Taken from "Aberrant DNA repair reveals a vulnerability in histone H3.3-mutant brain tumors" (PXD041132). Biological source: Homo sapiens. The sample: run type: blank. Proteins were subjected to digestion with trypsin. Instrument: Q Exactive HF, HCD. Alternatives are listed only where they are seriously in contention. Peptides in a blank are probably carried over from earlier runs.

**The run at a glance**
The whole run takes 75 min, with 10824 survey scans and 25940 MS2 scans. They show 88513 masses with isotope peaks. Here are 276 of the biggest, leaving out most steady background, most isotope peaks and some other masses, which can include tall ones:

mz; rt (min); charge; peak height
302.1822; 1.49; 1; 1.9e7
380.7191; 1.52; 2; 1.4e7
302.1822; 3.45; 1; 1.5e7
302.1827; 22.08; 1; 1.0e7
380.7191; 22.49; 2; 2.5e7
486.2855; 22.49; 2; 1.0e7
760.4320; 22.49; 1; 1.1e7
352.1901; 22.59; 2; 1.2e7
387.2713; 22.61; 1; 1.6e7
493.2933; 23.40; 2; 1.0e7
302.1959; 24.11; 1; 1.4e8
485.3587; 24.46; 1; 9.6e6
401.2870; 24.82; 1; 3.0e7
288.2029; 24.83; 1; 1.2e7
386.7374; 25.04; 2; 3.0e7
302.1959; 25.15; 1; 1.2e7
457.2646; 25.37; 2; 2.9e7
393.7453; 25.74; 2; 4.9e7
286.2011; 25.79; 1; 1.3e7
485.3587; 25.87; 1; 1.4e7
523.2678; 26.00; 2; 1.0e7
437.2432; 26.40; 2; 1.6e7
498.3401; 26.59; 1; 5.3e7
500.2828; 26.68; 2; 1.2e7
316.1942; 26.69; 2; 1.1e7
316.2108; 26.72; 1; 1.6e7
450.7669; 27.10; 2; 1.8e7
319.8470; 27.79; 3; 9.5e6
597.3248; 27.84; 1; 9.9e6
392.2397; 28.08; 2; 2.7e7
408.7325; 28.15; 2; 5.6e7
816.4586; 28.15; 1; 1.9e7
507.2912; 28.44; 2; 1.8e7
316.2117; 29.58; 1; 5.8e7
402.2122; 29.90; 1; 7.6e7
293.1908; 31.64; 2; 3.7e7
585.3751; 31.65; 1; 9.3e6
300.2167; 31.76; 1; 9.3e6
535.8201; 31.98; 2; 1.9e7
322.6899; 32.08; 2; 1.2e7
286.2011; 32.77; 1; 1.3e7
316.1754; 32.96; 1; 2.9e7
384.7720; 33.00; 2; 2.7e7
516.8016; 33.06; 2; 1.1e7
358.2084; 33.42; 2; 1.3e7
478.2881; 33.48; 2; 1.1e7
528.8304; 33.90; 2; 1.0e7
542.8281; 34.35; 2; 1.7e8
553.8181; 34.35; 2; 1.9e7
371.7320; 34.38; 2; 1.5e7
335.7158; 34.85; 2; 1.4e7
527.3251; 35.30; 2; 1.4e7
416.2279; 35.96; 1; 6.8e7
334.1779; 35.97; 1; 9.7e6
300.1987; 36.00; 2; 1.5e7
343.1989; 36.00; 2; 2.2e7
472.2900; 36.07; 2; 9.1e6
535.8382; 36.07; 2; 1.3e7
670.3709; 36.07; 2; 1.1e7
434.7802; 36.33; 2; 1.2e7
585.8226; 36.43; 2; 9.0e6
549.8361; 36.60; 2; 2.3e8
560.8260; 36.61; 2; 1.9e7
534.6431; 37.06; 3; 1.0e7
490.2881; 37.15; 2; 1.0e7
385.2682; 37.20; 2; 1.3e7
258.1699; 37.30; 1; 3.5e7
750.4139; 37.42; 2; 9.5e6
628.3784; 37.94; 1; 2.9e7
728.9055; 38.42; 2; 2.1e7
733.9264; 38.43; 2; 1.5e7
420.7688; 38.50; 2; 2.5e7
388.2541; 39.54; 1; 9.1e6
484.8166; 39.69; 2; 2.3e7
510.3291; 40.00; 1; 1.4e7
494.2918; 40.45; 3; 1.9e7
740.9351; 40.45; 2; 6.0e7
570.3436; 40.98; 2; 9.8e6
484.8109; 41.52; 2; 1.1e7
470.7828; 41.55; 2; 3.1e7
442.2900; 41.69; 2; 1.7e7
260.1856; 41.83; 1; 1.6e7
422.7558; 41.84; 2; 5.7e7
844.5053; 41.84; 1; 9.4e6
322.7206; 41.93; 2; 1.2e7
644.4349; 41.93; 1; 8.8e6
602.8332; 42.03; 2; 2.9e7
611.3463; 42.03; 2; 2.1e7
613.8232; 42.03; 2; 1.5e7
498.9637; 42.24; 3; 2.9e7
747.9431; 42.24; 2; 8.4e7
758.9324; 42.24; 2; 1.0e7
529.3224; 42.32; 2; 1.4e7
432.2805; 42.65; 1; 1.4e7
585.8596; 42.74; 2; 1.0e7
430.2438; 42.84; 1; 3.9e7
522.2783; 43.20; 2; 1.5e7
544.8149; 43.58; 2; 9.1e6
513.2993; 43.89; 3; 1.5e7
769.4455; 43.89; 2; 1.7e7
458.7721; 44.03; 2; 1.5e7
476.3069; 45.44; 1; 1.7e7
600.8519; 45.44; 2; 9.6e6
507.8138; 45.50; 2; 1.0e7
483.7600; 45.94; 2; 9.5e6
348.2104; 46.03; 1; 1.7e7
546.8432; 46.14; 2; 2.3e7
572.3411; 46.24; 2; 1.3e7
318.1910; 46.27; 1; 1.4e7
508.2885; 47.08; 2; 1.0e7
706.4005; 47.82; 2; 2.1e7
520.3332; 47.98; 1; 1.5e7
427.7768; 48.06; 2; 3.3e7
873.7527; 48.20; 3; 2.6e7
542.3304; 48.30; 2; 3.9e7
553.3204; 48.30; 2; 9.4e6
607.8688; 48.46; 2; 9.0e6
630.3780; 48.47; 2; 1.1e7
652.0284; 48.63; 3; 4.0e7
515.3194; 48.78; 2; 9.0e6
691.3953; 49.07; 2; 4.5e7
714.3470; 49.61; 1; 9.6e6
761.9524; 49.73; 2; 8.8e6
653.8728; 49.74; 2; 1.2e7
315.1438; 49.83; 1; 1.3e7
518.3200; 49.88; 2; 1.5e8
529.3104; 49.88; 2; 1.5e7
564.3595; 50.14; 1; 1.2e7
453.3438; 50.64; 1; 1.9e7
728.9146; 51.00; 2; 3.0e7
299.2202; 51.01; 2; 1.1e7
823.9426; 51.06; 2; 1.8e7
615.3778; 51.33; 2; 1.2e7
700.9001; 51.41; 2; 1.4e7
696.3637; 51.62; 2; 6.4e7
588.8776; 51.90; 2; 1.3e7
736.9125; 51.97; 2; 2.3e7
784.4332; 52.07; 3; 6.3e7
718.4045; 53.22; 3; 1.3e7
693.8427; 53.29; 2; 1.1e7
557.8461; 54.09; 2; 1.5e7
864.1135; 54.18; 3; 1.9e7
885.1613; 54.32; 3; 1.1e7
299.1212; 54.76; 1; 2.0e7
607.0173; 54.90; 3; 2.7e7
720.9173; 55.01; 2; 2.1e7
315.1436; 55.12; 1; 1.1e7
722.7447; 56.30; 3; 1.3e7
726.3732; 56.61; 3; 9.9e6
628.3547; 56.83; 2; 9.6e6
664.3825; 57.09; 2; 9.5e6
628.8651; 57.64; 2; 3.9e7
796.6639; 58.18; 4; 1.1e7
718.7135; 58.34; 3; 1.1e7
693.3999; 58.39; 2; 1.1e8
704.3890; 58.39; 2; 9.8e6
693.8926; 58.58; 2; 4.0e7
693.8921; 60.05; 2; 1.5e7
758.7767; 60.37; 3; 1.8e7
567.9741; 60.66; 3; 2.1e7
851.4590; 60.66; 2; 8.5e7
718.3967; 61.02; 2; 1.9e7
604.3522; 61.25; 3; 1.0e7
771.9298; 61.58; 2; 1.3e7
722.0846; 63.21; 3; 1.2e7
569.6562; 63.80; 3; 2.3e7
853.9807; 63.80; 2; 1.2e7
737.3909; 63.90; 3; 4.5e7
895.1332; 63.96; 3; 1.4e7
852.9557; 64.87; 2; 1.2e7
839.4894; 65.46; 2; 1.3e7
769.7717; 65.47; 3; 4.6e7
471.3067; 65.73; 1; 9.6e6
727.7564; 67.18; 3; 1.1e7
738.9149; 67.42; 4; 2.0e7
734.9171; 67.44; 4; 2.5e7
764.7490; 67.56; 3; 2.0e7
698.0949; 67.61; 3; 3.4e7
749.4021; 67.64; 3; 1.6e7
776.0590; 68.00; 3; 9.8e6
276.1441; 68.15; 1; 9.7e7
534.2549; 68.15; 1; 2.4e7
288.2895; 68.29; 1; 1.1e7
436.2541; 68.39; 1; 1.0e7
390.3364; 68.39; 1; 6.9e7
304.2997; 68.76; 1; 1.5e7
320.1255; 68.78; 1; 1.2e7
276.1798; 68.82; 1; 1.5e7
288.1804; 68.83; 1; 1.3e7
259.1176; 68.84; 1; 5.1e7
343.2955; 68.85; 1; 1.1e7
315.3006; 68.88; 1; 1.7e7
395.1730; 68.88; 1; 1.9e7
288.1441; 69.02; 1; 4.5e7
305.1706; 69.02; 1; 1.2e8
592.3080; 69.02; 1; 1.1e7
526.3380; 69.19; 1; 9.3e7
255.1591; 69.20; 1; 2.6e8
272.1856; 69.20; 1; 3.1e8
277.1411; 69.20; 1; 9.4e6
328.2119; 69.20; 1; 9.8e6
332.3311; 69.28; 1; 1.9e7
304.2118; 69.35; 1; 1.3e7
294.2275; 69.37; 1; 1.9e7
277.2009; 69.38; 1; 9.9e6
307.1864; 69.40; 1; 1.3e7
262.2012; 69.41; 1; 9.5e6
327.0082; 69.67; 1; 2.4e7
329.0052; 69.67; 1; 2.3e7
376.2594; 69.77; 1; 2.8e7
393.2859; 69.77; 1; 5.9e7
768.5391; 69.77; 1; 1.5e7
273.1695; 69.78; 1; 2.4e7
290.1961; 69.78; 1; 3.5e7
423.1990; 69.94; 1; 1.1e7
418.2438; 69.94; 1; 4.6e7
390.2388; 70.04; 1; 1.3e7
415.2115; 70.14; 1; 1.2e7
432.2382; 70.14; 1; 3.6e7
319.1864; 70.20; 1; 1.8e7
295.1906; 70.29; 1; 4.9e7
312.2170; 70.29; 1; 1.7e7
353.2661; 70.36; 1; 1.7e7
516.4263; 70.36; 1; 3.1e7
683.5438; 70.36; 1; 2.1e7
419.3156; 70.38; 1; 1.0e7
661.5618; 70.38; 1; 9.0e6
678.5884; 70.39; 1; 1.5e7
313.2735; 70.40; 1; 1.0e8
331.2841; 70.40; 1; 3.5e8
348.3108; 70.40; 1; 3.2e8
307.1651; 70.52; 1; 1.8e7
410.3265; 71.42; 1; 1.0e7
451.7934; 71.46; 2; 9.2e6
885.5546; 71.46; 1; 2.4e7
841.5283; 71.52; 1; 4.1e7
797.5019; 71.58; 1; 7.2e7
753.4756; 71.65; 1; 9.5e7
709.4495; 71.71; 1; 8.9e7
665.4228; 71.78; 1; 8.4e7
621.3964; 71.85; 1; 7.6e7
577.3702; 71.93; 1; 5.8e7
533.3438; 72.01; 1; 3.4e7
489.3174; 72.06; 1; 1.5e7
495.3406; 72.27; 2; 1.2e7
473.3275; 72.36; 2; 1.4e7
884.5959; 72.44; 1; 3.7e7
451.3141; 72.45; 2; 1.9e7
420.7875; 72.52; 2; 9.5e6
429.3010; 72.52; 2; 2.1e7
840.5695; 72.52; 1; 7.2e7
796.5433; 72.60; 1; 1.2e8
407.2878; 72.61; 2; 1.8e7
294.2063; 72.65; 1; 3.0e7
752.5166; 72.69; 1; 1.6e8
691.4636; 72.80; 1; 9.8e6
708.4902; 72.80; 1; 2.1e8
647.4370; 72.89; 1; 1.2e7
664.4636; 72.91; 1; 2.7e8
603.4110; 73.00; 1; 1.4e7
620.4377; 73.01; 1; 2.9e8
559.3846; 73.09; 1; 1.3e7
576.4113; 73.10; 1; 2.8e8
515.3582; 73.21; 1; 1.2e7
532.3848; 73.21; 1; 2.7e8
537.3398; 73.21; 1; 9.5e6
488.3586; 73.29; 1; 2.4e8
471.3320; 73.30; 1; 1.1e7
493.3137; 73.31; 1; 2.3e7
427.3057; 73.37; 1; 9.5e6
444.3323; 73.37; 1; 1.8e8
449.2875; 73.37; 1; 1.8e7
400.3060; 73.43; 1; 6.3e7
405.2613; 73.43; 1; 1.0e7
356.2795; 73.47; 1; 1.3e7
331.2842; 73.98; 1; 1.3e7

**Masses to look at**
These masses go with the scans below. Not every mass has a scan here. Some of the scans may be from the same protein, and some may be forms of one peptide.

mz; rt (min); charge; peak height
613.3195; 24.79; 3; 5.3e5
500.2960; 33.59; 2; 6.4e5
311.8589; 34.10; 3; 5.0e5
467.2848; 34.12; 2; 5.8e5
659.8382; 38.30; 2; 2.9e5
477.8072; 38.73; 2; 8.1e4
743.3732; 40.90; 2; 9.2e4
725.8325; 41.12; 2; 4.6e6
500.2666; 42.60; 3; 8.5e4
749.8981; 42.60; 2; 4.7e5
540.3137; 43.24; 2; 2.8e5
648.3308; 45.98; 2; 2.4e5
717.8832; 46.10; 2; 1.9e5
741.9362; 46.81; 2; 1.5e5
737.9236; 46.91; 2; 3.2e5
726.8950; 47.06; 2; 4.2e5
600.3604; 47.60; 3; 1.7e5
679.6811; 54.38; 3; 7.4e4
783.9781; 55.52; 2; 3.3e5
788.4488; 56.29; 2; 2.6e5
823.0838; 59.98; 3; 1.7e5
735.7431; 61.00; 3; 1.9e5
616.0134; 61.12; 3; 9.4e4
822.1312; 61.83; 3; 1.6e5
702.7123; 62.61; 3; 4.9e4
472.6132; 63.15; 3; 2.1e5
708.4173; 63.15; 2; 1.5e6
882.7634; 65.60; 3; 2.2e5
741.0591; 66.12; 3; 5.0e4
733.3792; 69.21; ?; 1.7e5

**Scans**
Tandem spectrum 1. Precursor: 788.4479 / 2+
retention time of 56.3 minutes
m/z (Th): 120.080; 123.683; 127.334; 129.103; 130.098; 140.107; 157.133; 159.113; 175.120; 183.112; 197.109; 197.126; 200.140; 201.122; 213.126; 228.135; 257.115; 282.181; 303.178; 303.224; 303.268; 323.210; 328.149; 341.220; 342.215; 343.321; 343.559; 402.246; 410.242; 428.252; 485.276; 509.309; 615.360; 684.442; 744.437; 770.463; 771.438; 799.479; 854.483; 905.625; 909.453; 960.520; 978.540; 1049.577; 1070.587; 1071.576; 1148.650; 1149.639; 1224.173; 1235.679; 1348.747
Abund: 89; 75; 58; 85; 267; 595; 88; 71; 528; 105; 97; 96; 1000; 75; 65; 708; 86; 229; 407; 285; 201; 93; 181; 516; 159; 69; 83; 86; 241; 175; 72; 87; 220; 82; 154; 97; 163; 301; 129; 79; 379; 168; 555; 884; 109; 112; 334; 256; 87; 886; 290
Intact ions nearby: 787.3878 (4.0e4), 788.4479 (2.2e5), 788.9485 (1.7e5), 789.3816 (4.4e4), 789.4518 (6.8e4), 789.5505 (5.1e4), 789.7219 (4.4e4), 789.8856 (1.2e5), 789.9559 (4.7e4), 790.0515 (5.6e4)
ID: NLLSVAYK[Lactyl]NVVGAR
Est. probability: 0.75
Explained peaks: 175.120: y1; 200.140: a2; 228.135: b2; 303.178: y3; 323.210: b3-H2O; 341.220: b3; 402.246: y4; 410.242: b4-H2O; 428.252: b4; 509.309: b5-H2O; 615.360: y6; 978.540: y8; 1049.577: y9; 1148.650: y10; 1235.679: y11

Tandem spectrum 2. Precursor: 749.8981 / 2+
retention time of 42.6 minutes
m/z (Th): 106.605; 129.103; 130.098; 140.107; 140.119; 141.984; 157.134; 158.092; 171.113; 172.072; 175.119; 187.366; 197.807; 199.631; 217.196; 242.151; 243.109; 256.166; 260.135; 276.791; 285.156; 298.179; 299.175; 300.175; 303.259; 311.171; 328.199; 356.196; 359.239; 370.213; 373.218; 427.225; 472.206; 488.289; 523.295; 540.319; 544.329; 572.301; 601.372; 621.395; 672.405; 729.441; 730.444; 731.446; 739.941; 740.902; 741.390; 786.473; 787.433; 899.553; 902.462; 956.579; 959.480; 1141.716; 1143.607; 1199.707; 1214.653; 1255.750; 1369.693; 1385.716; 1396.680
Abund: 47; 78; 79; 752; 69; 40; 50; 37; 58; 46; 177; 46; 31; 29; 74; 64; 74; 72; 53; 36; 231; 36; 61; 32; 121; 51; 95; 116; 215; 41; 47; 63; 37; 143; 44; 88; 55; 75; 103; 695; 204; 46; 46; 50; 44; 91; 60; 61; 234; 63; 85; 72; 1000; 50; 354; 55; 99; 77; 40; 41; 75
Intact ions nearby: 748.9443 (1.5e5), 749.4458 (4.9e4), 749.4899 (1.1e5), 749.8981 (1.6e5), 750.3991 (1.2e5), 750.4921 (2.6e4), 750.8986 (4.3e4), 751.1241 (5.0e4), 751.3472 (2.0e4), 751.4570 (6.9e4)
ID: IGNAK[Propionyl]GDDALEK[Propionyl]R
Est. probability: 0.90
Explained peaks: 158.092: y1-NH3; 171.113: b2; 172.072: GN internal; 175.119: y1; 242.151: K[Propionyl]G internal; 243.109: GNA internal; 256.166: AK[Propionyl] internal; 285.156: b3; 299.175: b6++; 328.199: a4; 356.196: b4; 359.239: y2; 472.206: K[Propionyl]GDD internal; 488.289: y3; 523.295: b5-NH3; 540.319: b5; 572.301: y9++; 601.372: y4; 672.405: y5; 740.902: parent-H2O++; 741.390: parent-NH3++; 787.433: y6; 902.462: y7; 959.480: y8; 1143.607: y9; 1214.653: y10; 1385.716: y12

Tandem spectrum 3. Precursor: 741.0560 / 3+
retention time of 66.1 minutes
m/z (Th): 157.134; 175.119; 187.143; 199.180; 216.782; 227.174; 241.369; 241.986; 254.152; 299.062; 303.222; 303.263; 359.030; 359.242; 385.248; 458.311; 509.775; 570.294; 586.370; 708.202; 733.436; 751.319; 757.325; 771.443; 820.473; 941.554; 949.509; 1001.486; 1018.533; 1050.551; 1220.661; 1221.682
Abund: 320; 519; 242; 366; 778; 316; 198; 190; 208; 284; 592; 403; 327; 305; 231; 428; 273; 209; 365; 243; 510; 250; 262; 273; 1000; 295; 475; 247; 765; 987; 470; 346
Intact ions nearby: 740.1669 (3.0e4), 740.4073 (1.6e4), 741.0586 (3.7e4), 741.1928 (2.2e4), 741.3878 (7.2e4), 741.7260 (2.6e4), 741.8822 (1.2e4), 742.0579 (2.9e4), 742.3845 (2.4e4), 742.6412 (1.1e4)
ID: EGTIGDMAILGITESFQVK[Propionyl]R
Est. probability: 0.40
Explained peaks: 175.119: y1; 199.180: IL-CO internal; 227.174: IL internal; 359.242: y2; 385.248: LGIT internal; 458.311: y3; 586.370: y4; 733.436: y5; 757.325: b8-H2O; 820.473: y6; 949.509: y7; 1001.486: b10; 1050.551: y8; 1220.661: y10

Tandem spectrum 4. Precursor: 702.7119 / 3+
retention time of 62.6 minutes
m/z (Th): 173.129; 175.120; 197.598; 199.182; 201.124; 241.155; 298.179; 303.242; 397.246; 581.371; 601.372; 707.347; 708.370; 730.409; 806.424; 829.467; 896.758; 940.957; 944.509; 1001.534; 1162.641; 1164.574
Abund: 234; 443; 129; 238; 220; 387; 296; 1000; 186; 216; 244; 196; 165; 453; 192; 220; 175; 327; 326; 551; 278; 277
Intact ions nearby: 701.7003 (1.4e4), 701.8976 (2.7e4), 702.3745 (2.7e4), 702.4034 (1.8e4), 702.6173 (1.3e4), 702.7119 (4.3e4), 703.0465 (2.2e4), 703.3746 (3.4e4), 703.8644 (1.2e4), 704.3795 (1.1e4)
ID: SLGETQLVLYGDVEELK[Propionyl]R selected as M+1
Est. probability: 0.40
Explained peaks: 173.129: a2; 175.120: y1; 201.124: b2; 601.372: y4; 730.409: y5; 829.467: y6; 944.509: y7; 1001.534: y8; 1164.574: y9

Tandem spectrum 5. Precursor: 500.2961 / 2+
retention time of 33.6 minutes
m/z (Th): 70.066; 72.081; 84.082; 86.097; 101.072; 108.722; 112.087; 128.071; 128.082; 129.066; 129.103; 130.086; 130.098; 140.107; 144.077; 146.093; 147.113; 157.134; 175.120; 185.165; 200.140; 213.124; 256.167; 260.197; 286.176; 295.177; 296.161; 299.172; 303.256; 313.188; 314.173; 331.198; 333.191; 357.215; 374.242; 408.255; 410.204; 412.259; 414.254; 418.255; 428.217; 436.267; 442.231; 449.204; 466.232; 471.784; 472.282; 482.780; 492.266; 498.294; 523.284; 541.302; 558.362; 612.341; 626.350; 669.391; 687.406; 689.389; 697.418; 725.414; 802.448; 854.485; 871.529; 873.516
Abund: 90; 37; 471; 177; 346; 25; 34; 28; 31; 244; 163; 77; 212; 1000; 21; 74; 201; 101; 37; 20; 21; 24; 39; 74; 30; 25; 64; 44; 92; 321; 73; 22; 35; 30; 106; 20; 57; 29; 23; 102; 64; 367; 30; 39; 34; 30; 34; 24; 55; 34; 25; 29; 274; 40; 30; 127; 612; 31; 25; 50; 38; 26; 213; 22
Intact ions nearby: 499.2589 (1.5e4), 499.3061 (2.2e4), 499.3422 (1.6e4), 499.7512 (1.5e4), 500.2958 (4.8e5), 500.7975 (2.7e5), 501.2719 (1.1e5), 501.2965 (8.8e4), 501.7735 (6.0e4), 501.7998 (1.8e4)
ID: GAK[Propionyl]EK[Propionyl]NLK
Est. probability: 0.90
Explained peaks: 84.082: K-NH3 immonium; 86.097: L/I immonium; 101.072: a2; 129.066: b2; 129.103: y1-H2O; 130.086: y1-NH3; 147.113: y1; 256.167: AK[Propionyl] internal; 260.197: y2; 286.176: K[Propionyl]E-CO internal; 295.177: b3-H2O; 296.161: b3-NH3; 299.172: K[Propionyl]N internal; 313.188: b3; 314.173: K[Propionyl]E internal; 357.215: y3-NH3; 374.242: y3; 410.204: EK[Propionyl]N-H2O internal; 412.259: K[Propionyl]NL internal; 428.217: EK[Propionyl]N internal; 436.267: y6++; 442.231: b4; 471.784: y7++; 472.282: y7++ M+1; 498.294: K[Propionyl]EK[Propionyl] internal; 541.302: EK[Propionyl]NL internal; 558.362: y4; 612.341: K[Propionyl]EK[Propionyl]N internal; 626.350: b5; 669.391: y5-H2O; 687.406: y5; 871.529: y6

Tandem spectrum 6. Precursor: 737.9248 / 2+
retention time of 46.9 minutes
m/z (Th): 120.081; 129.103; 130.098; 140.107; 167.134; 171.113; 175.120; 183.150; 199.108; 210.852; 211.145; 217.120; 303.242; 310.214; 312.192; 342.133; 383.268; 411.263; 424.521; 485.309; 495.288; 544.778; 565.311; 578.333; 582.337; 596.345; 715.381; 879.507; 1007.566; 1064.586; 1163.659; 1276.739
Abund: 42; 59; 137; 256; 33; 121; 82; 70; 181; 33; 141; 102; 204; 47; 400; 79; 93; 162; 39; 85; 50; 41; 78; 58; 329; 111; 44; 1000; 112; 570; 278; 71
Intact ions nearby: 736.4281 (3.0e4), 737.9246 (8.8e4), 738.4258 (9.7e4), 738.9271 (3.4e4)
ID: TPIVGQPSIPGGPVR
Est. probability: 0.99
Explained peaks: 171.113: a2; 175.120: y1; 183.150: PI-CO internal; 199.108: b2; 211.145: PI internal; 310.214: PIV internal; 312.192: b3; 383.268: a4; 411.263: b4; 565.311: y6-NH3; 578.333: b6-H2O; 582.337: y6; 596.345: b6; 879.507: y9; 1007.566: y10; 1064.586: y11; 1163.659: y12; 1276.739: y13

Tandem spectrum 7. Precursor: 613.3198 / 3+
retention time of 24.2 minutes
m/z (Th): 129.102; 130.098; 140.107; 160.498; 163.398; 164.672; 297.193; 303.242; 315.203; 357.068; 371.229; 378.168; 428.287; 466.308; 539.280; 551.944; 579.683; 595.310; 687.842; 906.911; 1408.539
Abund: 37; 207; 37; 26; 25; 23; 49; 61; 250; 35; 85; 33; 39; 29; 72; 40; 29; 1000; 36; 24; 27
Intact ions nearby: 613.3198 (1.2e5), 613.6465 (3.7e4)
ID: unassigned

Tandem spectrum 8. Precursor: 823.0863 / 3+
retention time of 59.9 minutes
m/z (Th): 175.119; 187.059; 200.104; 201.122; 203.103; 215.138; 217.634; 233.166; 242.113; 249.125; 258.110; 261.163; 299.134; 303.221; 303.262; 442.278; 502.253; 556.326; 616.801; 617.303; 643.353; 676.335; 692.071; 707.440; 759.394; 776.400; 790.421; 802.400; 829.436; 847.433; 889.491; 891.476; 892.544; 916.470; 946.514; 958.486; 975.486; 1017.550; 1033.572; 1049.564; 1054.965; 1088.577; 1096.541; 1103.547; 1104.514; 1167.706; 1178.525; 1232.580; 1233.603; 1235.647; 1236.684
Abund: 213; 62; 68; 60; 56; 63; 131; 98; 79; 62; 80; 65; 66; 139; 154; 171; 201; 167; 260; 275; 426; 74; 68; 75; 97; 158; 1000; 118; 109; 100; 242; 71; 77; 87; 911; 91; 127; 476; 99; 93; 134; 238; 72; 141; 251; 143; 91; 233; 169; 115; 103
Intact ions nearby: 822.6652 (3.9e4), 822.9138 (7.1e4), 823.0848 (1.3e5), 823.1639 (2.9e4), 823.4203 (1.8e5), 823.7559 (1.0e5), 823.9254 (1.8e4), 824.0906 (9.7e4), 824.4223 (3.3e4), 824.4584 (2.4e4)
ID: TGASFQK[Propionyl]AQQEFAAGVFSNPAVR
Est. probability: 0.85
Explained peaks: 175.119: y1; 200.104: AQ internal; 258.110: QE internal; 299.134: b4-H2O; 442.278: y4; 556.326: y5; 616.801: b11++; 617.303: b11++ M+1; 643.353: y6; 776.400: b7; 790.421: y7; 802.400: y15-NH3++; 847.433: b8; 889.491: y8; 946.514: y9; 975.486: b9; 1017.550: y10; 1088.577: y11; 1103.547: b10; 1232.580: b11; 1235.647: y12

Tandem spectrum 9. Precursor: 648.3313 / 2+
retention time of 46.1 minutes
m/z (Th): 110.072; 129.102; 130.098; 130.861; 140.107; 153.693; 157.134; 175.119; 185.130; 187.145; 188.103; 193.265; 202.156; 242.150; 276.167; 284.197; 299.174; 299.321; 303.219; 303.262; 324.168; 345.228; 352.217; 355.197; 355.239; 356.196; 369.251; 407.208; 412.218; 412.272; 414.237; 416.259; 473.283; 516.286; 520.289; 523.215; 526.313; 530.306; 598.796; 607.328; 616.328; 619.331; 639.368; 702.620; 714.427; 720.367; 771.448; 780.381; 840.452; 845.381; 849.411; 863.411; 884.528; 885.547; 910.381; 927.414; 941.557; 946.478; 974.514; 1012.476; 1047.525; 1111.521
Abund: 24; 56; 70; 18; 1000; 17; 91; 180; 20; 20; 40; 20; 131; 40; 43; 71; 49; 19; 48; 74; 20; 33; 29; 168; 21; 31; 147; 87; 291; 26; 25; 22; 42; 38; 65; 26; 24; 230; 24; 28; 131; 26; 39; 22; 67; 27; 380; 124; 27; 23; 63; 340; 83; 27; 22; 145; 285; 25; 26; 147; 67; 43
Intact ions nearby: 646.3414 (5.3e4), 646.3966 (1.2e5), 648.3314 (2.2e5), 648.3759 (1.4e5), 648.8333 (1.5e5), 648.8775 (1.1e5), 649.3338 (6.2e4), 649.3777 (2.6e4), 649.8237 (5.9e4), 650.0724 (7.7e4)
ID: K[Propionyl]K[Propionyl]M[Oxidation]MEIMTR
Est. probability: 0.75
Next best: [Propionyl]-KK[Propionyl]M[Oxidation]MEIMTR - 0.15
Too few site-determining ions to place the modification firmly.
Explained peaks (top candidate): 157.134: a1; 175.119: y1; 276.167: y2; 324.168: b4++; 369.251: b2; 407.208: y3; 516.286: b3; 520.289: y4; 616.328: parent-CH4SO++; 780.381: y6; 863.411: y7-CH4SO; 910.381: y7-NH3; 927.414: y7

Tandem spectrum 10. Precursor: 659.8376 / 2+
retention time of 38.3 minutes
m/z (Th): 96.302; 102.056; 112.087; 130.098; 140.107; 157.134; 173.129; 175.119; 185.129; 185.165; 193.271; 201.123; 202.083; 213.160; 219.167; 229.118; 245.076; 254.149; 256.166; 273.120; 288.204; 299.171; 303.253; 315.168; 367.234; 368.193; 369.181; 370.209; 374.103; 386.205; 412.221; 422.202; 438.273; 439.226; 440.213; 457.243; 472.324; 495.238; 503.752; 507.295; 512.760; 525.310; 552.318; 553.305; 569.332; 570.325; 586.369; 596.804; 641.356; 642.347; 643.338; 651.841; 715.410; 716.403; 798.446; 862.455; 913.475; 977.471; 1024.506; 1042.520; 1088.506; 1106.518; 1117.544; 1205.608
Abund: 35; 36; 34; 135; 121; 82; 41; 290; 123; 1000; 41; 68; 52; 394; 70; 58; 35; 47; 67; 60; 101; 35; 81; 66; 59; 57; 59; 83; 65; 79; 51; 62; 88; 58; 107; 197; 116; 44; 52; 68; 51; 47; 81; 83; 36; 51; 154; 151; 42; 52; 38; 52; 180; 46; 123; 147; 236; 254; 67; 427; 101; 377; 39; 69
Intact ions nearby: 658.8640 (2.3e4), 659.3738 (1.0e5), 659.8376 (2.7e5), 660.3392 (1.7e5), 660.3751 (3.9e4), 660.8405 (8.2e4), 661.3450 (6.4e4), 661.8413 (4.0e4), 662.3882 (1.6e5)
ID: LVEDM[Oxidation]ENK[Propionyl]IR
Est. probability: 0.90
Explained peaks: 102.056: E immonium; 112.087: R-NH3 immonium; 175.119: y1; 185.165: a2; 201.123: VE-CO internal; 213.160: b2; 229.118: VE internal; 245.076: ED internal; 288.204: y2; 299.171: NK[Propionyl] internal; 472.324: y3; 586.369: y4; 715.410: y5; 798.446: y6-CH4SO; 862.455: y6; 913.475: y7-CH4SO; 977.471: y7; 1042.520: y8-CH4SO; 1088.506: y8-H2O; 1106.518: y8

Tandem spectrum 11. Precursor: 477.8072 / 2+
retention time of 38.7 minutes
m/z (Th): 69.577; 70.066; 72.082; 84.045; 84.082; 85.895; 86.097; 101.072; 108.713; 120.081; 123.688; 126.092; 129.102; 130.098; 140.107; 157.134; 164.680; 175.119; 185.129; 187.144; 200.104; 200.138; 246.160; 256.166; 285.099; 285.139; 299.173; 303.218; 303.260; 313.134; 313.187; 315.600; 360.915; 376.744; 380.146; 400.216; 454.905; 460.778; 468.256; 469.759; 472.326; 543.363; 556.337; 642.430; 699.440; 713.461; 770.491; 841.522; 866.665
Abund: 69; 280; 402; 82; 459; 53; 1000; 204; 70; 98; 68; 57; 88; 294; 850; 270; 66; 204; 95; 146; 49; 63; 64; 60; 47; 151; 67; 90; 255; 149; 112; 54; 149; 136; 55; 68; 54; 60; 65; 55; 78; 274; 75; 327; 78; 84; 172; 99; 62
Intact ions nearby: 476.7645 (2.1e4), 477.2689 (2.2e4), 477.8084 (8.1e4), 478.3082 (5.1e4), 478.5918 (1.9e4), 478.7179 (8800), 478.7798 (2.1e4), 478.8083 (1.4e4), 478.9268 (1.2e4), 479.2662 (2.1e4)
ID: IAQVAK[Propionyl]IR
Est. probability: 0.90
Explained peaks: 72.082: V immonium; 84.045: Q-NH3 immonium; 86.097: L/I immonium; 101.072: Q immonium; 157.134: a2; 175.119: y1; 185.129: b2; 299.173: AQV internal; 313.187: b3; 472.326: y3; 543.363: y4; 642.430: y5; 770.491: y6; 841.522: y7

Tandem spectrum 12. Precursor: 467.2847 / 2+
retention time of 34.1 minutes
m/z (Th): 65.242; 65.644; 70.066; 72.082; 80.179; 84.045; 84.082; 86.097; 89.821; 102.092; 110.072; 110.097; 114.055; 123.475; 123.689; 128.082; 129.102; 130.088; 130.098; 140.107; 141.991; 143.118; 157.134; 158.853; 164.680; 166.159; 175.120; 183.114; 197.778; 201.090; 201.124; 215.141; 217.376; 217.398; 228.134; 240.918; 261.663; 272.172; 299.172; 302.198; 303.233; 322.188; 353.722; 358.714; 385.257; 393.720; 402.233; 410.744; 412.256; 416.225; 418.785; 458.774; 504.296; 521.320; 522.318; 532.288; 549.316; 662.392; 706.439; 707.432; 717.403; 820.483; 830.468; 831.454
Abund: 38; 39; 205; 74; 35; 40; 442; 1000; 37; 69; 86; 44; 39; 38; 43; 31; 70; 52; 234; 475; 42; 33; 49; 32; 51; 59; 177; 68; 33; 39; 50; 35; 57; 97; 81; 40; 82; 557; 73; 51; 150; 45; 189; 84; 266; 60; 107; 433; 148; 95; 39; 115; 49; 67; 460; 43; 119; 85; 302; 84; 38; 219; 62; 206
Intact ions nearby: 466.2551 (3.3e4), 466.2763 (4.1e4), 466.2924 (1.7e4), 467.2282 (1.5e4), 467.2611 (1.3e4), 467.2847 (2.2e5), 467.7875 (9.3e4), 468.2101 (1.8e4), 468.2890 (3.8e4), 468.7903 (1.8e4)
ID: INK[Propionyl]HLPR
Est. probability: 0.90
Explained peaks: 70.066: P immonium; 86.097: L/I immonium; 110.072: H immonium; 175.120: y1; 228.134: b2; 261.663: y4++; 272.172: y2; 299.172: NK[Propionyl] internal; 322.188: K[Propionyl]H internal; 353.722: y5++; 385.257: y3; 402.233: y6-NH3++; 410.744: y6++; 412.256: b3; 458.774: parent-NH3++; 521.320: a4; 522.318: y4; 532.288: b4-NH3; 549.316: b4; 706.439: y5; 820.483: y6

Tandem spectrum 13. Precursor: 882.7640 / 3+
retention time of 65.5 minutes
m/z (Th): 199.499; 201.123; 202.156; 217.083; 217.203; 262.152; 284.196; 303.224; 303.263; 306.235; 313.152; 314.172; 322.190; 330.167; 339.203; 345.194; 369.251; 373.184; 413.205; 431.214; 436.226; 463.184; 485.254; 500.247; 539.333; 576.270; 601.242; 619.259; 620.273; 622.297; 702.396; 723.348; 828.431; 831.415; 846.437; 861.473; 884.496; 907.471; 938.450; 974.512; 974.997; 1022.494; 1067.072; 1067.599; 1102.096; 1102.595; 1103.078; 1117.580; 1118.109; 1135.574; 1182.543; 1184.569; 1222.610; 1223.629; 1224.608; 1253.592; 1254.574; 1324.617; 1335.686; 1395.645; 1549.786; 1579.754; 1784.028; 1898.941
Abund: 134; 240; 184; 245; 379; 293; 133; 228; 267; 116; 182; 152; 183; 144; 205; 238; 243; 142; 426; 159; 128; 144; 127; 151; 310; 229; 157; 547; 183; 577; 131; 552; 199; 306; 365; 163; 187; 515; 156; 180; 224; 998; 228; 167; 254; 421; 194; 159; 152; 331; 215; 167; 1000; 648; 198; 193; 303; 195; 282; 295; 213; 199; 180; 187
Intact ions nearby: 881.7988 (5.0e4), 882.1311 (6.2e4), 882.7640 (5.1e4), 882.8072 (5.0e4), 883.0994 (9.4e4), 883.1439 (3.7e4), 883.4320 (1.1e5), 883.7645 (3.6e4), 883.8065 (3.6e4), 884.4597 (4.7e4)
ID: TDITYPAGFMDVISIDK[Propionyl]TGENFR
Est. probability: 0.90
Explained peaks: 217.083: b2; 322.190: y2; 330.167: b3; 413.205: b4-H2O; 431.214: b4; 436.226: y3; 576.270: b5-H2O; 619.259: PAGFMD internal; 622.297: y5; 723.348: y6; 907.471: y7; 1022.494: y8; 1117.580: y9-H2O; 1135.574: y9; 1222.610: y10; 1335.686: y11; 1549.786: y13

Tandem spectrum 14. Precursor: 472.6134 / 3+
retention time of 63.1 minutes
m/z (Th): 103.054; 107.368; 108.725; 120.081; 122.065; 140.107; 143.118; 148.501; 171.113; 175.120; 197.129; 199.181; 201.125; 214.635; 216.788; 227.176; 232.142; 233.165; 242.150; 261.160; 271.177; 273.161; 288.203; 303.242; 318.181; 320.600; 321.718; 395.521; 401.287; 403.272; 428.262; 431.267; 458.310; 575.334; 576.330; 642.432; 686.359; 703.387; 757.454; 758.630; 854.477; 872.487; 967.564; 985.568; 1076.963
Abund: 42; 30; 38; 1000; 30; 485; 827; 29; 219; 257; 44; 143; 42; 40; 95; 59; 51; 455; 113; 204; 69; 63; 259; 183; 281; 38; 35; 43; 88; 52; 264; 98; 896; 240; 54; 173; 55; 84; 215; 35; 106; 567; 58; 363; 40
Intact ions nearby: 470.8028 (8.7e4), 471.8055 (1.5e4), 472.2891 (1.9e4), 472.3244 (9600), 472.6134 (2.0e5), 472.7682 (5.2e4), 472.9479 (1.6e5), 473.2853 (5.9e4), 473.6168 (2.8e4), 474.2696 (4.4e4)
ID: GLFIIDDK[Propionyl]GILR
Est. probability: 0.90
Explained peaks: 120.081: F immonium; 143.118: a2; 171.113: b2; 175.120: y1; 199.181: II-CO internal; 227.176: II internal; 233.165: LF-CO internal; 242.150: K[Propionyl]G internal; 261.160: LF internal; 271.177: y2-NH3; 288.203: y2; 318.181: b3; 321.718: y5++; 401.287: y3; 403.272: a4; 431.267: b4; 458.310: y4; 642.432: y5; 757.454: y6; 854.477: y7-H2O; 872.487: y7; 967.564: y8-H2O; 985.568: y8

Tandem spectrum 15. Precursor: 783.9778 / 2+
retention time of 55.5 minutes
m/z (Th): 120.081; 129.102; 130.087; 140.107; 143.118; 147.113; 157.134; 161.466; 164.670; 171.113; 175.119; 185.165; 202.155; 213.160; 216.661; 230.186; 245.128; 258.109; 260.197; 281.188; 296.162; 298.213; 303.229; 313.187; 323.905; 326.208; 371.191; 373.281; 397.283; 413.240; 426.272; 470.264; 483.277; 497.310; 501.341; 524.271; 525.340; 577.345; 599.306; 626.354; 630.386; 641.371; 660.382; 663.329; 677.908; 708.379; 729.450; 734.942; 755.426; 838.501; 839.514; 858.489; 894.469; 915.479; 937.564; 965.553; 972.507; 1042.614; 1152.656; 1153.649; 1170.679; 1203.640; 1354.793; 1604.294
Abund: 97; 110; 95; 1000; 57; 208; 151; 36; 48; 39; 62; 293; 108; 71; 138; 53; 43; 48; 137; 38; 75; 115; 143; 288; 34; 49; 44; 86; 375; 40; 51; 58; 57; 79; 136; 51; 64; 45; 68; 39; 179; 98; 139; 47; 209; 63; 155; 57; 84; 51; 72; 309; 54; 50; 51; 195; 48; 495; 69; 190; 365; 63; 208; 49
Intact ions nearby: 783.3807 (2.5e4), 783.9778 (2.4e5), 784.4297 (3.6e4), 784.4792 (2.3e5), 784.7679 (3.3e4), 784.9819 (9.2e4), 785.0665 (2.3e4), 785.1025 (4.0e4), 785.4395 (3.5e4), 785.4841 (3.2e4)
ID: VLK[Propionyl]QK[Propionyl]EVEQLIK
Est. probability: 0.90
Explained peaks: 129.102: y1-H2O; 130.087: y1-NH3; 147.113: y1; 185.165: a2; 213.160: b2; 258.109: EQ internal; 260.197: y2; 298.213: LK[Propionyl] internal; 313.187: K[Propionyl]Q internal; 371.191: EQL internal; 373.281: y3; 397.283: b3; 413.240: K[Propionyl]EV internal; 426.272: LK[Propionyl]Q internal; 470.264: VEQL internal; 497.310: K[Propionyl]QK[Propionyl] internal; 501.341: y4; 525.340: b4; 626.354: K[Propionyl]QK[Propionyl]E internal; 630.386: y5; 677.908: y10++; 729.450: y6; 838.501: b6; 858.489: y7; 937.564: b7; 1042.614: y8; 1152.656: y9-H2O; 1153.649: y9-NH3; 1170.679: y9; 1354.793: y10

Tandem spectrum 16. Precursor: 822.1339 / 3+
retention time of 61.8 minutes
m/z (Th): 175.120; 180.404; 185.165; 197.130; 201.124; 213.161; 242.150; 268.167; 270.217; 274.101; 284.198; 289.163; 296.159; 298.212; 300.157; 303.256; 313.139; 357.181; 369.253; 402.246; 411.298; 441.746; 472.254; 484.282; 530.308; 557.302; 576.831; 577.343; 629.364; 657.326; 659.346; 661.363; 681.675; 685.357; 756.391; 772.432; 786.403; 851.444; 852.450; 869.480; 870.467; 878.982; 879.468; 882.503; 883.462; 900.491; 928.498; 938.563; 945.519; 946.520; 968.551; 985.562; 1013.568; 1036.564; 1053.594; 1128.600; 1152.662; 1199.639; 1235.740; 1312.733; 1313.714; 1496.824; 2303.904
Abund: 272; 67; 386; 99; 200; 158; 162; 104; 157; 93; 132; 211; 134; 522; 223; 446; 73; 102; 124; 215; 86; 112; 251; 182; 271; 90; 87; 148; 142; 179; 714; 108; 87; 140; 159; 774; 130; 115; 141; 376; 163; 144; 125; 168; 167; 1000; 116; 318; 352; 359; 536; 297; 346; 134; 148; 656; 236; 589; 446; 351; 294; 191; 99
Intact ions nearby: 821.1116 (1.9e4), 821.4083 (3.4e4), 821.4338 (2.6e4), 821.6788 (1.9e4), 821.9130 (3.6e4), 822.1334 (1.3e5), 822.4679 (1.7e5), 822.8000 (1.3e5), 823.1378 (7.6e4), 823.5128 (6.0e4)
ID: VIDTQQK[Propionyl]VK[Propionyl]LADIQIEQLNR
Est. probability: 0.90
Explained peaks: 175.120: y1; 185.165: a2; 213.161: b2; 242.150: IQ internal; 270.217: K[Propionyl]L-CO internal; 284.198: K[Propionyl]V internal; 289.163: y2; 298.212: K[Propionyl]L internal; 300.157: LAD internal; 402.246: y3; 441.746: y7-H2O++; 530.308: y4; 557.302: b5; 576.831: b9++; 659.346: y5; 685.357: b6; 772.432: y6; 852.450: b7-NH3; 869.480: b7; 883.462: y7-NH3; 900.491: y7; 968.551: b8; 1013.568: y8; 1128.600: y9; 1152.662: b9; 1199.639: y10; 1312.733: y11; 1496.824: y12

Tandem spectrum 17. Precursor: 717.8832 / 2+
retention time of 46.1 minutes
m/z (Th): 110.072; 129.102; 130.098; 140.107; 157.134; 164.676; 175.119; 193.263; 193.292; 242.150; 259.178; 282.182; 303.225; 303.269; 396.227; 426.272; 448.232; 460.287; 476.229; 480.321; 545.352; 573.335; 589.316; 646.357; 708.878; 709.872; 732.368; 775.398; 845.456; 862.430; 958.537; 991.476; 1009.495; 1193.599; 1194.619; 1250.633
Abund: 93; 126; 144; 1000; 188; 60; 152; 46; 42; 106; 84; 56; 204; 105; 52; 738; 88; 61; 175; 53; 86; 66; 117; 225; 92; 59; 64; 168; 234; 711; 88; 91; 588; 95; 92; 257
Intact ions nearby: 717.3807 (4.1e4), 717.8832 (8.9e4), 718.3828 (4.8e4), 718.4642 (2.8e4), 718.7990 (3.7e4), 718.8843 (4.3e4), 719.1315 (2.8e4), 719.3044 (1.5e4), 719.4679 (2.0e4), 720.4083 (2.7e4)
ID: K[Propionyl]GK[Propionyl]FSEGEATLR
Est. probability: 0.75
Next best: [Propionyl]-KGK[Propionyl]FSEGEATLR - 0.15
Too few site-determining ions to place the modification firmly.
Explained peaks (top candidate): 157.134: a1; 175.119: y1; 242.150: b2; 426.272: b3; 460.287: y4; 573.335: b4; 646.357: y6; 708.878: parent-H2O++; 775.398: y7; 862.430: y8; 991.476: y9-H2O; 1009.495: y9; 1193.599: y10; 1250.633: y11

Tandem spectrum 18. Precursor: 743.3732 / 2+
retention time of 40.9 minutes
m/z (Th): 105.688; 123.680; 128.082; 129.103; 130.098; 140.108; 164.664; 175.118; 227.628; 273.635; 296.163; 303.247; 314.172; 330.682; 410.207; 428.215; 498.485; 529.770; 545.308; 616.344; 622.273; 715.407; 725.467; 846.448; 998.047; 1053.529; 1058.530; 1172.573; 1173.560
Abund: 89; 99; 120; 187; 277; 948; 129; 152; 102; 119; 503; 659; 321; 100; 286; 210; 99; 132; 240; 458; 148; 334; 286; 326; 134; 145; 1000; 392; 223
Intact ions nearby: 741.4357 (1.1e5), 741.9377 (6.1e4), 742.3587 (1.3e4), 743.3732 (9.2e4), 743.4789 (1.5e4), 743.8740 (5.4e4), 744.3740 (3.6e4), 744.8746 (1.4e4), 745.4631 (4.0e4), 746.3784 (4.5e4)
ID: EK[Propionyl]NPDMVAGEK[Propionyl]R
Est. probability: 0.90
Explained peaks: 175.118: y1; 296.163: b2-H2O; 314.172: b2; 410.207: b3-H2O; 428.215: b3; 529.770: y9++; 545.308: y4; 616.344: y5; 622.273: b5-H2O; 715.407: y6; 846.448: y7; 1058.530: y9; 1172.573: y10

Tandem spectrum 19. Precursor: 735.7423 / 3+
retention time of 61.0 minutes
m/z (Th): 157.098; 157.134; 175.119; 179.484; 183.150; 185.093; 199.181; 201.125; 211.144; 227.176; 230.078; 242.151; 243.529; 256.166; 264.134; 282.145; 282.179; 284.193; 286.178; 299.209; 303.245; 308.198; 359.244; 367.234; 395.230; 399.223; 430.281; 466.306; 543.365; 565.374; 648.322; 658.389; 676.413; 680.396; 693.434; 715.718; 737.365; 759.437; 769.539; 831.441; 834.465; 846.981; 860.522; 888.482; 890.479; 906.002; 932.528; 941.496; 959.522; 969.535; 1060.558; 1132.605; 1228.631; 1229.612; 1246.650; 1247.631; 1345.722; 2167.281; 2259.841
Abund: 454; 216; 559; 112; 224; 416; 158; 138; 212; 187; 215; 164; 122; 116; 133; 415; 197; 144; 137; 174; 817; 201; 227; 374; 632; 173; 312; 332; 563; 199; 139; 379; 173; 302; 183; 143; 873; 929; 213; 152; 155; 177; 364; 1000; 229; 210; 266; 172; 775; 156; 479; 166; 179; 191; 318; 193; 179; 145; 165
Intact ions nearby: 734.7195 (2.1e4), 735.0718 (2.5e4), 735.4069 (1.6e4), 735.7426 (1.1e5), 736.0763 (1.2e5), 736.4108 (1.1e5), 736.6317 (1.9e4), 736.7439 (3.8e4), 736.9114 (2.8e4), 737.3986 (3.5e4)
ID: SPPIPLAK[Propionyl]VDATAETDLAK[Propionyl]R
Est. probability: 0.90
Explained peaks: 157.098: a2; 175.119: y1; 183.150: PI-CO internal; 185.093: b2; 211.144: PI internal; 256.166: AK[Propionyl] internal; 264.134: b3-H2O; 282.145: b3; 308.198: PPI internal; 359.244: y2; 367.234: a4; 395.230: b4; 399.223: K[Propionyl]VD internal; 430.281: y3; 466.306: PLAK[Propionyl] internal; 543.365: y4; 565.374: PLAK[Propionyl]V internal; 658.389: y5; 676.413: b7; 680.396: PLAK[Propionyl]VD internal; 759.437: y6; 860.522: b8; 888.482: y7; 906.002: y16++; 941.496: y8-H2O; 959.522: y8; 1060.558: y9; 1228.631: y11-H2O; 1229.612: y11-NH3; 1246.650: y11; 1345.722: y12

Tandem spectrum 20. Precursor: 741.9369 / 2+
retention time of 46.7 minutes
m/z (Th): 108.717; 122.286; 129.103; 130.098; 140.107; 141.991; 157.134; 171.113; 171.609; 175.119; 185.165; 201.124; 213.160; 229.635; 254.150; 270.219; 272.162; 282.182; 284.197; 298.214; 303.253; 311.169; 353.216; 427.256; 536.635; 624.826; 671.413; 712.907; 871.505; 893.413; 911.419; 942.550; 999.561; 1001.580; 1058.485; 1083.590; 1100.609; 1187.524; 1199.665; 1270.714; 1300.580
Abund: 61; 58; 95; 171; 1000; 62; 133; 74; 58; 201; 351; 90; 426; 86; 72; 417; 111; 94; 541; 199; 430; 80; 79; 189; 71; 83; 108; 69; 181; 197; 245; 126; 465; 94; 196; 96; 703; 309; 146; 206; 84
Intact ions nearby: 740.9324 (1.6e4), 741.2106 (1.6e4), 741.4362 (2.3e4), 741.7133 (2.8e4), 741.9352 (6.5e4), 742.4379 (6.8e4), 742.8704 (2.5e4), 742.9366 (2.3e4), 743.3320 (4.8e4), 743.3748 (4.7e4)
ID: IVAVTGAEAQK[Propionyl]ALR
Est. probability: 0.90
Explained peaks: 171.113: VA internal; 175.119: y1; 185.165: a2; 201.124: VT internal; 213.160: b2; 254.150: AVT-H2O internal; 272.162: AVT internal; 284.197: b3; 427.256: y7-H2O++; 671.413: y5; 871.505: y7; 942.550: y8; 999.561: y9; 1083.590: y10-NH3; 1100.609: y10; 1199.665: y11; 1270.714: y12

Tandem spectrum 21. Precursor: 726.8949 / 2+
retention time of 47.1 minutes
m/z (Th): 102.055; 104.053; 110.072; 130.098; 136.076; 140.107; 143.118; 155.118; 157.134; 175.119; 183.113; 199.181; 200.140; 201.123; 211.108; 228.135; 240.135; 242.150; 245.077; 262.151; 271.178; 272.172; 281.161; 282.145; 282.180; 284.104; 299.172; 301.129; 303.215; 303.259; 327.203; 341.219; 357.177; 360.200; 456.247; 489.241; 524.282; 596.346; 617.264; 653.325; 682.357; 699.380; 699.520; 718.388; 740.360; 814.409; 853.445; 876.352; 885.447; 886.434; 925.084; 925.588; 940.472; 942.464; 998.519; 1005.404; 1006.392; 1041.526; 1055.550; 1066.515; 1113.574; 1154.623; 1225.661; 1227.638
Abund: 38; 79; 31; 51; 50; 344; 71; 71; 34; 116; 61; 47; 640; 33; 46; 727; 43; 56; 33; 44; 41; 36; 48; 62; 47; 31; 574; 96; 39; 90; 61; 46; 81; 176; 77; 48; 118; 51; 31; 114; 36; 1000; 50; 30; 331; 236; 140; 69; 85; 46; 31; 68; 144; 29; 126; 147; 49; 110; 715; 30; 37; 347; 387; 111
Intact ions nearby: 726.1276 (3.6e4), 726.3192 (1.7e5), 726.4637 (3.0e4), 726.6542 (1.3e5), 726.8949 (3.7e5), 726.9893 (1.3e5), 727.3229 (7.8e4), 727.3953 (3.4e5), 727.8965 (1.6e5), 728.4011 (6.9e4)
ID: NIAVGK[Propionyl]DPLEGQR
Est. probability: 0.90
Explained peaks: 102.055: E immonium; 175.119: y1; 200.140: a2; 211.108: b2-NH3; 228.135: b2; 242.150: GK[Propionyl] internal; 271.178: a3; 281.161: b3-H2O; 282.145: b3-NH3; 299.172: b3; 341.219: VGK[Propionyl] internal; 357.177: GK[Propionyl]D internal; 360.200: y3; 456.247: VGK[Propionyl]D internal; 489.241: y4; 682.357: y6-NH3; 699.380: y6; 718.388: parent-NH3++; 814.409: y7; 1055.550: y9; 1154.623: y10; 1225.661: y11

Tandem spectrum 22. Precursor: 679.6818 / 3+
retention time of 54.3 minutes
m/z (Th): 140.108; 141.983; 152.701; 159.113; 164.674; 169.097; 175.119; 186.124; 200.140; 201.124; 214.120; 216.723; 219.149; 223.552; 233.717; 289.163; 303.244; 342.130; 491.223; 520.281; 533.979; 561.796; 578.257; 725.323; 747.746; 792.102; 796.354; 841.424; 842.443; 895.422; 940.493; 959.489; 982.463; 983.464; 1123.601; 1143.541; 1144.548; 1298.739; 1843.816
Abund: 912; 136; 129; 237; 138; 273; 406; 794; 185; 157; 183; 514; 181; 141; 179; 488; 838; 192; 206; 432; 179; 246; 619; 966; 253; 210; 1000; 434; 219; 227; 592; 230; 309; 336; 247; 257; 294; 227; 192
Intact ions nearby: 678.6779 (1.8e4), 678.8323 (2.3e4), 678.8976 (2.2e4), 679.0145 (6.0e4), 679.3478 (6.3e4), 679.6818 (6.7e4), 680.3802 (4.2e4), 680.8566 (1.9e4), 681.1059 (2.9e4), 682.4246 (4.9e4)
ID: FVGHTK[Propionyl]DVLSVAFSSDNR selected as M+2
Est. probability: 0.90
Explained peaks: 175.119: y1; 201.124: LS internal; 219.149: a2; 289.163: y2; 491.223: y4; 578.257: y5; 725.323: y6; 841.424: b7; 940.493: b8; 982.463: y9; 983.464: y9 M+1

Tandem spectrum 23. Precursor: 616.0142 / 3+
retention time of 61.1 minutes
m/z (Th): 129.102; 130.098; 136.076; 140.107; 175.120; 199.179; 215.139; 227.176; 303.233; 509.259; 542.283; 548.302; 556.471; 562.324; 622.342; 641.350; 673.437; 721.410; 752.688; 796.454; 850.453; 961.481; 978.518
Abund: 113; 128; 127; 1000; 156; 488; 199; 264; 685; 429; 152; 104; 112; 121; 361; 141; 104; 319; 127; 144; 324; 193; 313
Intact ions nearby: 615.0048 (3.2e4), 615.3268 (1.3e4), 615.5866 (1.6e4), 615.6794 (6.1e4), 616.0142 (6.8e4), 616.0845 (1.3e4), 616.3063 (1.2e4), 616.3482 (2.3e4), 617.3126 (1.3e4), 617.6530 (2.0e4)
ID: IIVDELK[Propionyl]QEVISTSSK selected as M+1
Est. probability: 0.40
Explained peaks: 129.102: y1-H2O; 199.179: a2; 227.176: b2; 509.259: y5; 542.283: DELK[Propionyl] internal; 622.342: y6; 721.410: y7; 850.453: y8; 961.481: y9-NH3; 978.518: y9

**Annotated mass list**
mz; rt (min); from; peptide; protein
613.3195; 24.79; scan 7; unknown; -
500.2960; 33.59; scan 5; GAK[Propionyl]EK[Propionyl]NLK; RPS20
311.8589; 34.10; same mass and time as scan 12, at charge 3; INK[Propionyl]HLPR; AHSG of Bos taurus, a contaminant
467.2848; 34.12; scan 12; INK[Propionyl]HLPR; AHSG of Bos taurus, a contaminant
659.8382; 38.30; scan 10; LVEDM[Oxidation]ENK[Propionyl]IR; CAPZB
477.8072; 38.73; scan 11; IAQVAK[Propionyl]IR; ERLIN1
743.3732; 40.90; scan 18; EK[Propionyl]NPDMVAGEK[Propionyl]R; EIF2S2
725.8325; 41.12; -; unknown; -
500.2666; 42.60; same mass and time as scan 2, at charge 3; IGNAK[Propionyl]GDDALEK[Propionyl]R; PSAT1
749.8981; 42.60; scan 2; IGNAK[Propionyl]GDDALEK[Propionyl]R; PSAT1
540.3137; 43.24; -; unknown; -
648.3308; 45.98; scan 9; K[Propionyl]K[Propionyl]M[Oxidation]MEIMTR (site uncertain); RPS3A
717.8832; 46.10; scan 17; K[Propionyl]GK[Propionyl]FSEGEATLR (site uncertain); QARS1
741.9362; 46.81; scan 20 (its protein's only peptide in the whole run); IVAVTGAEAQK[Propionyl]ALR; AARS1 (rests on one peptide)
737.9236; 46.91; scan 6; TPIVGQPSIPGGPVR; AHSG of Bos taurus, a contaminant
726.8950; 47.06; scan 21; NIAVGK[Propionyl]DPLEGQR; AIP
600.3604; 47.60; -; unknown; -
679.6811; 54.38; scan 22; FVGHTK[Propionyl]DVLSVAFSSDNR selected as M+2; RACK1
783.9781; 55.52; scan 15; VLK[Propionyl]QK[Propionyl]EVEQLIK; PSMA4
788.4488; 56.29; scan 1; NLLSVAYK[Lactyl]NVVGAR (uncertain); YWHAZ (or a close relative), if the peptide is right
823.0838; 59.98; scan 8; TGASFQK[Propionyl]AQQEFAAGVFSNPAVR; SCAMP3
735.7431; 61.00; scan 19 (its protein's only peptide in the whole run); SPPIPLAK[Propionyl]VDATAETDLAK[Propionyl]R; PDIA4 (rests on one peptide)
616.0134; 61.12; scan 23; IIVDELK[Propionyl]QEVISTSSK selected as M+1 (only a guess); RACK1, if the peptide is right
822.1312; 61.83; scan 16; VIDTQQK[Propionyl]VK[Propionyl]LADIQIEQLNR; PFDN1
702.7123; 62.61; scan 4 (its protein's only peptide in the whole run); SLGETQLVLYGDVEELK[Propionyl]R selected as M+1 (only a guess); CKAP4, if the peptide is right (rests on one peptide)
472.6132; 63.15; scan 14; GLFIIDDK[Propionyl]GILR; PRDX1 (or a close relative)
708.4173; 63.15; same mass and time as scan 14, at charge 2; GLFIIDDK[Propionyl]GILR; PRDX1 (or a close relative)
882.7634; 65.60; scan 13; TDITYPAGFMDVISIDK[Propionyl]TGENFR; RPS4X
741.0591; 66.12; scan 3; EGTIGDMAILGITESFQVK[Propionyl]R (only a guess); CCT2, if the peptide is right
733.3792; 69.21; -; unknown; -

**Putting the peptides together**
- Scans 6 and 12: 2 peptides of Alpha-2-HS-glycoprotein (AHSG, P12763, Bos taurus), a common contaminant. These scans cover residues 48-54 and 334-348 of its 359 residues.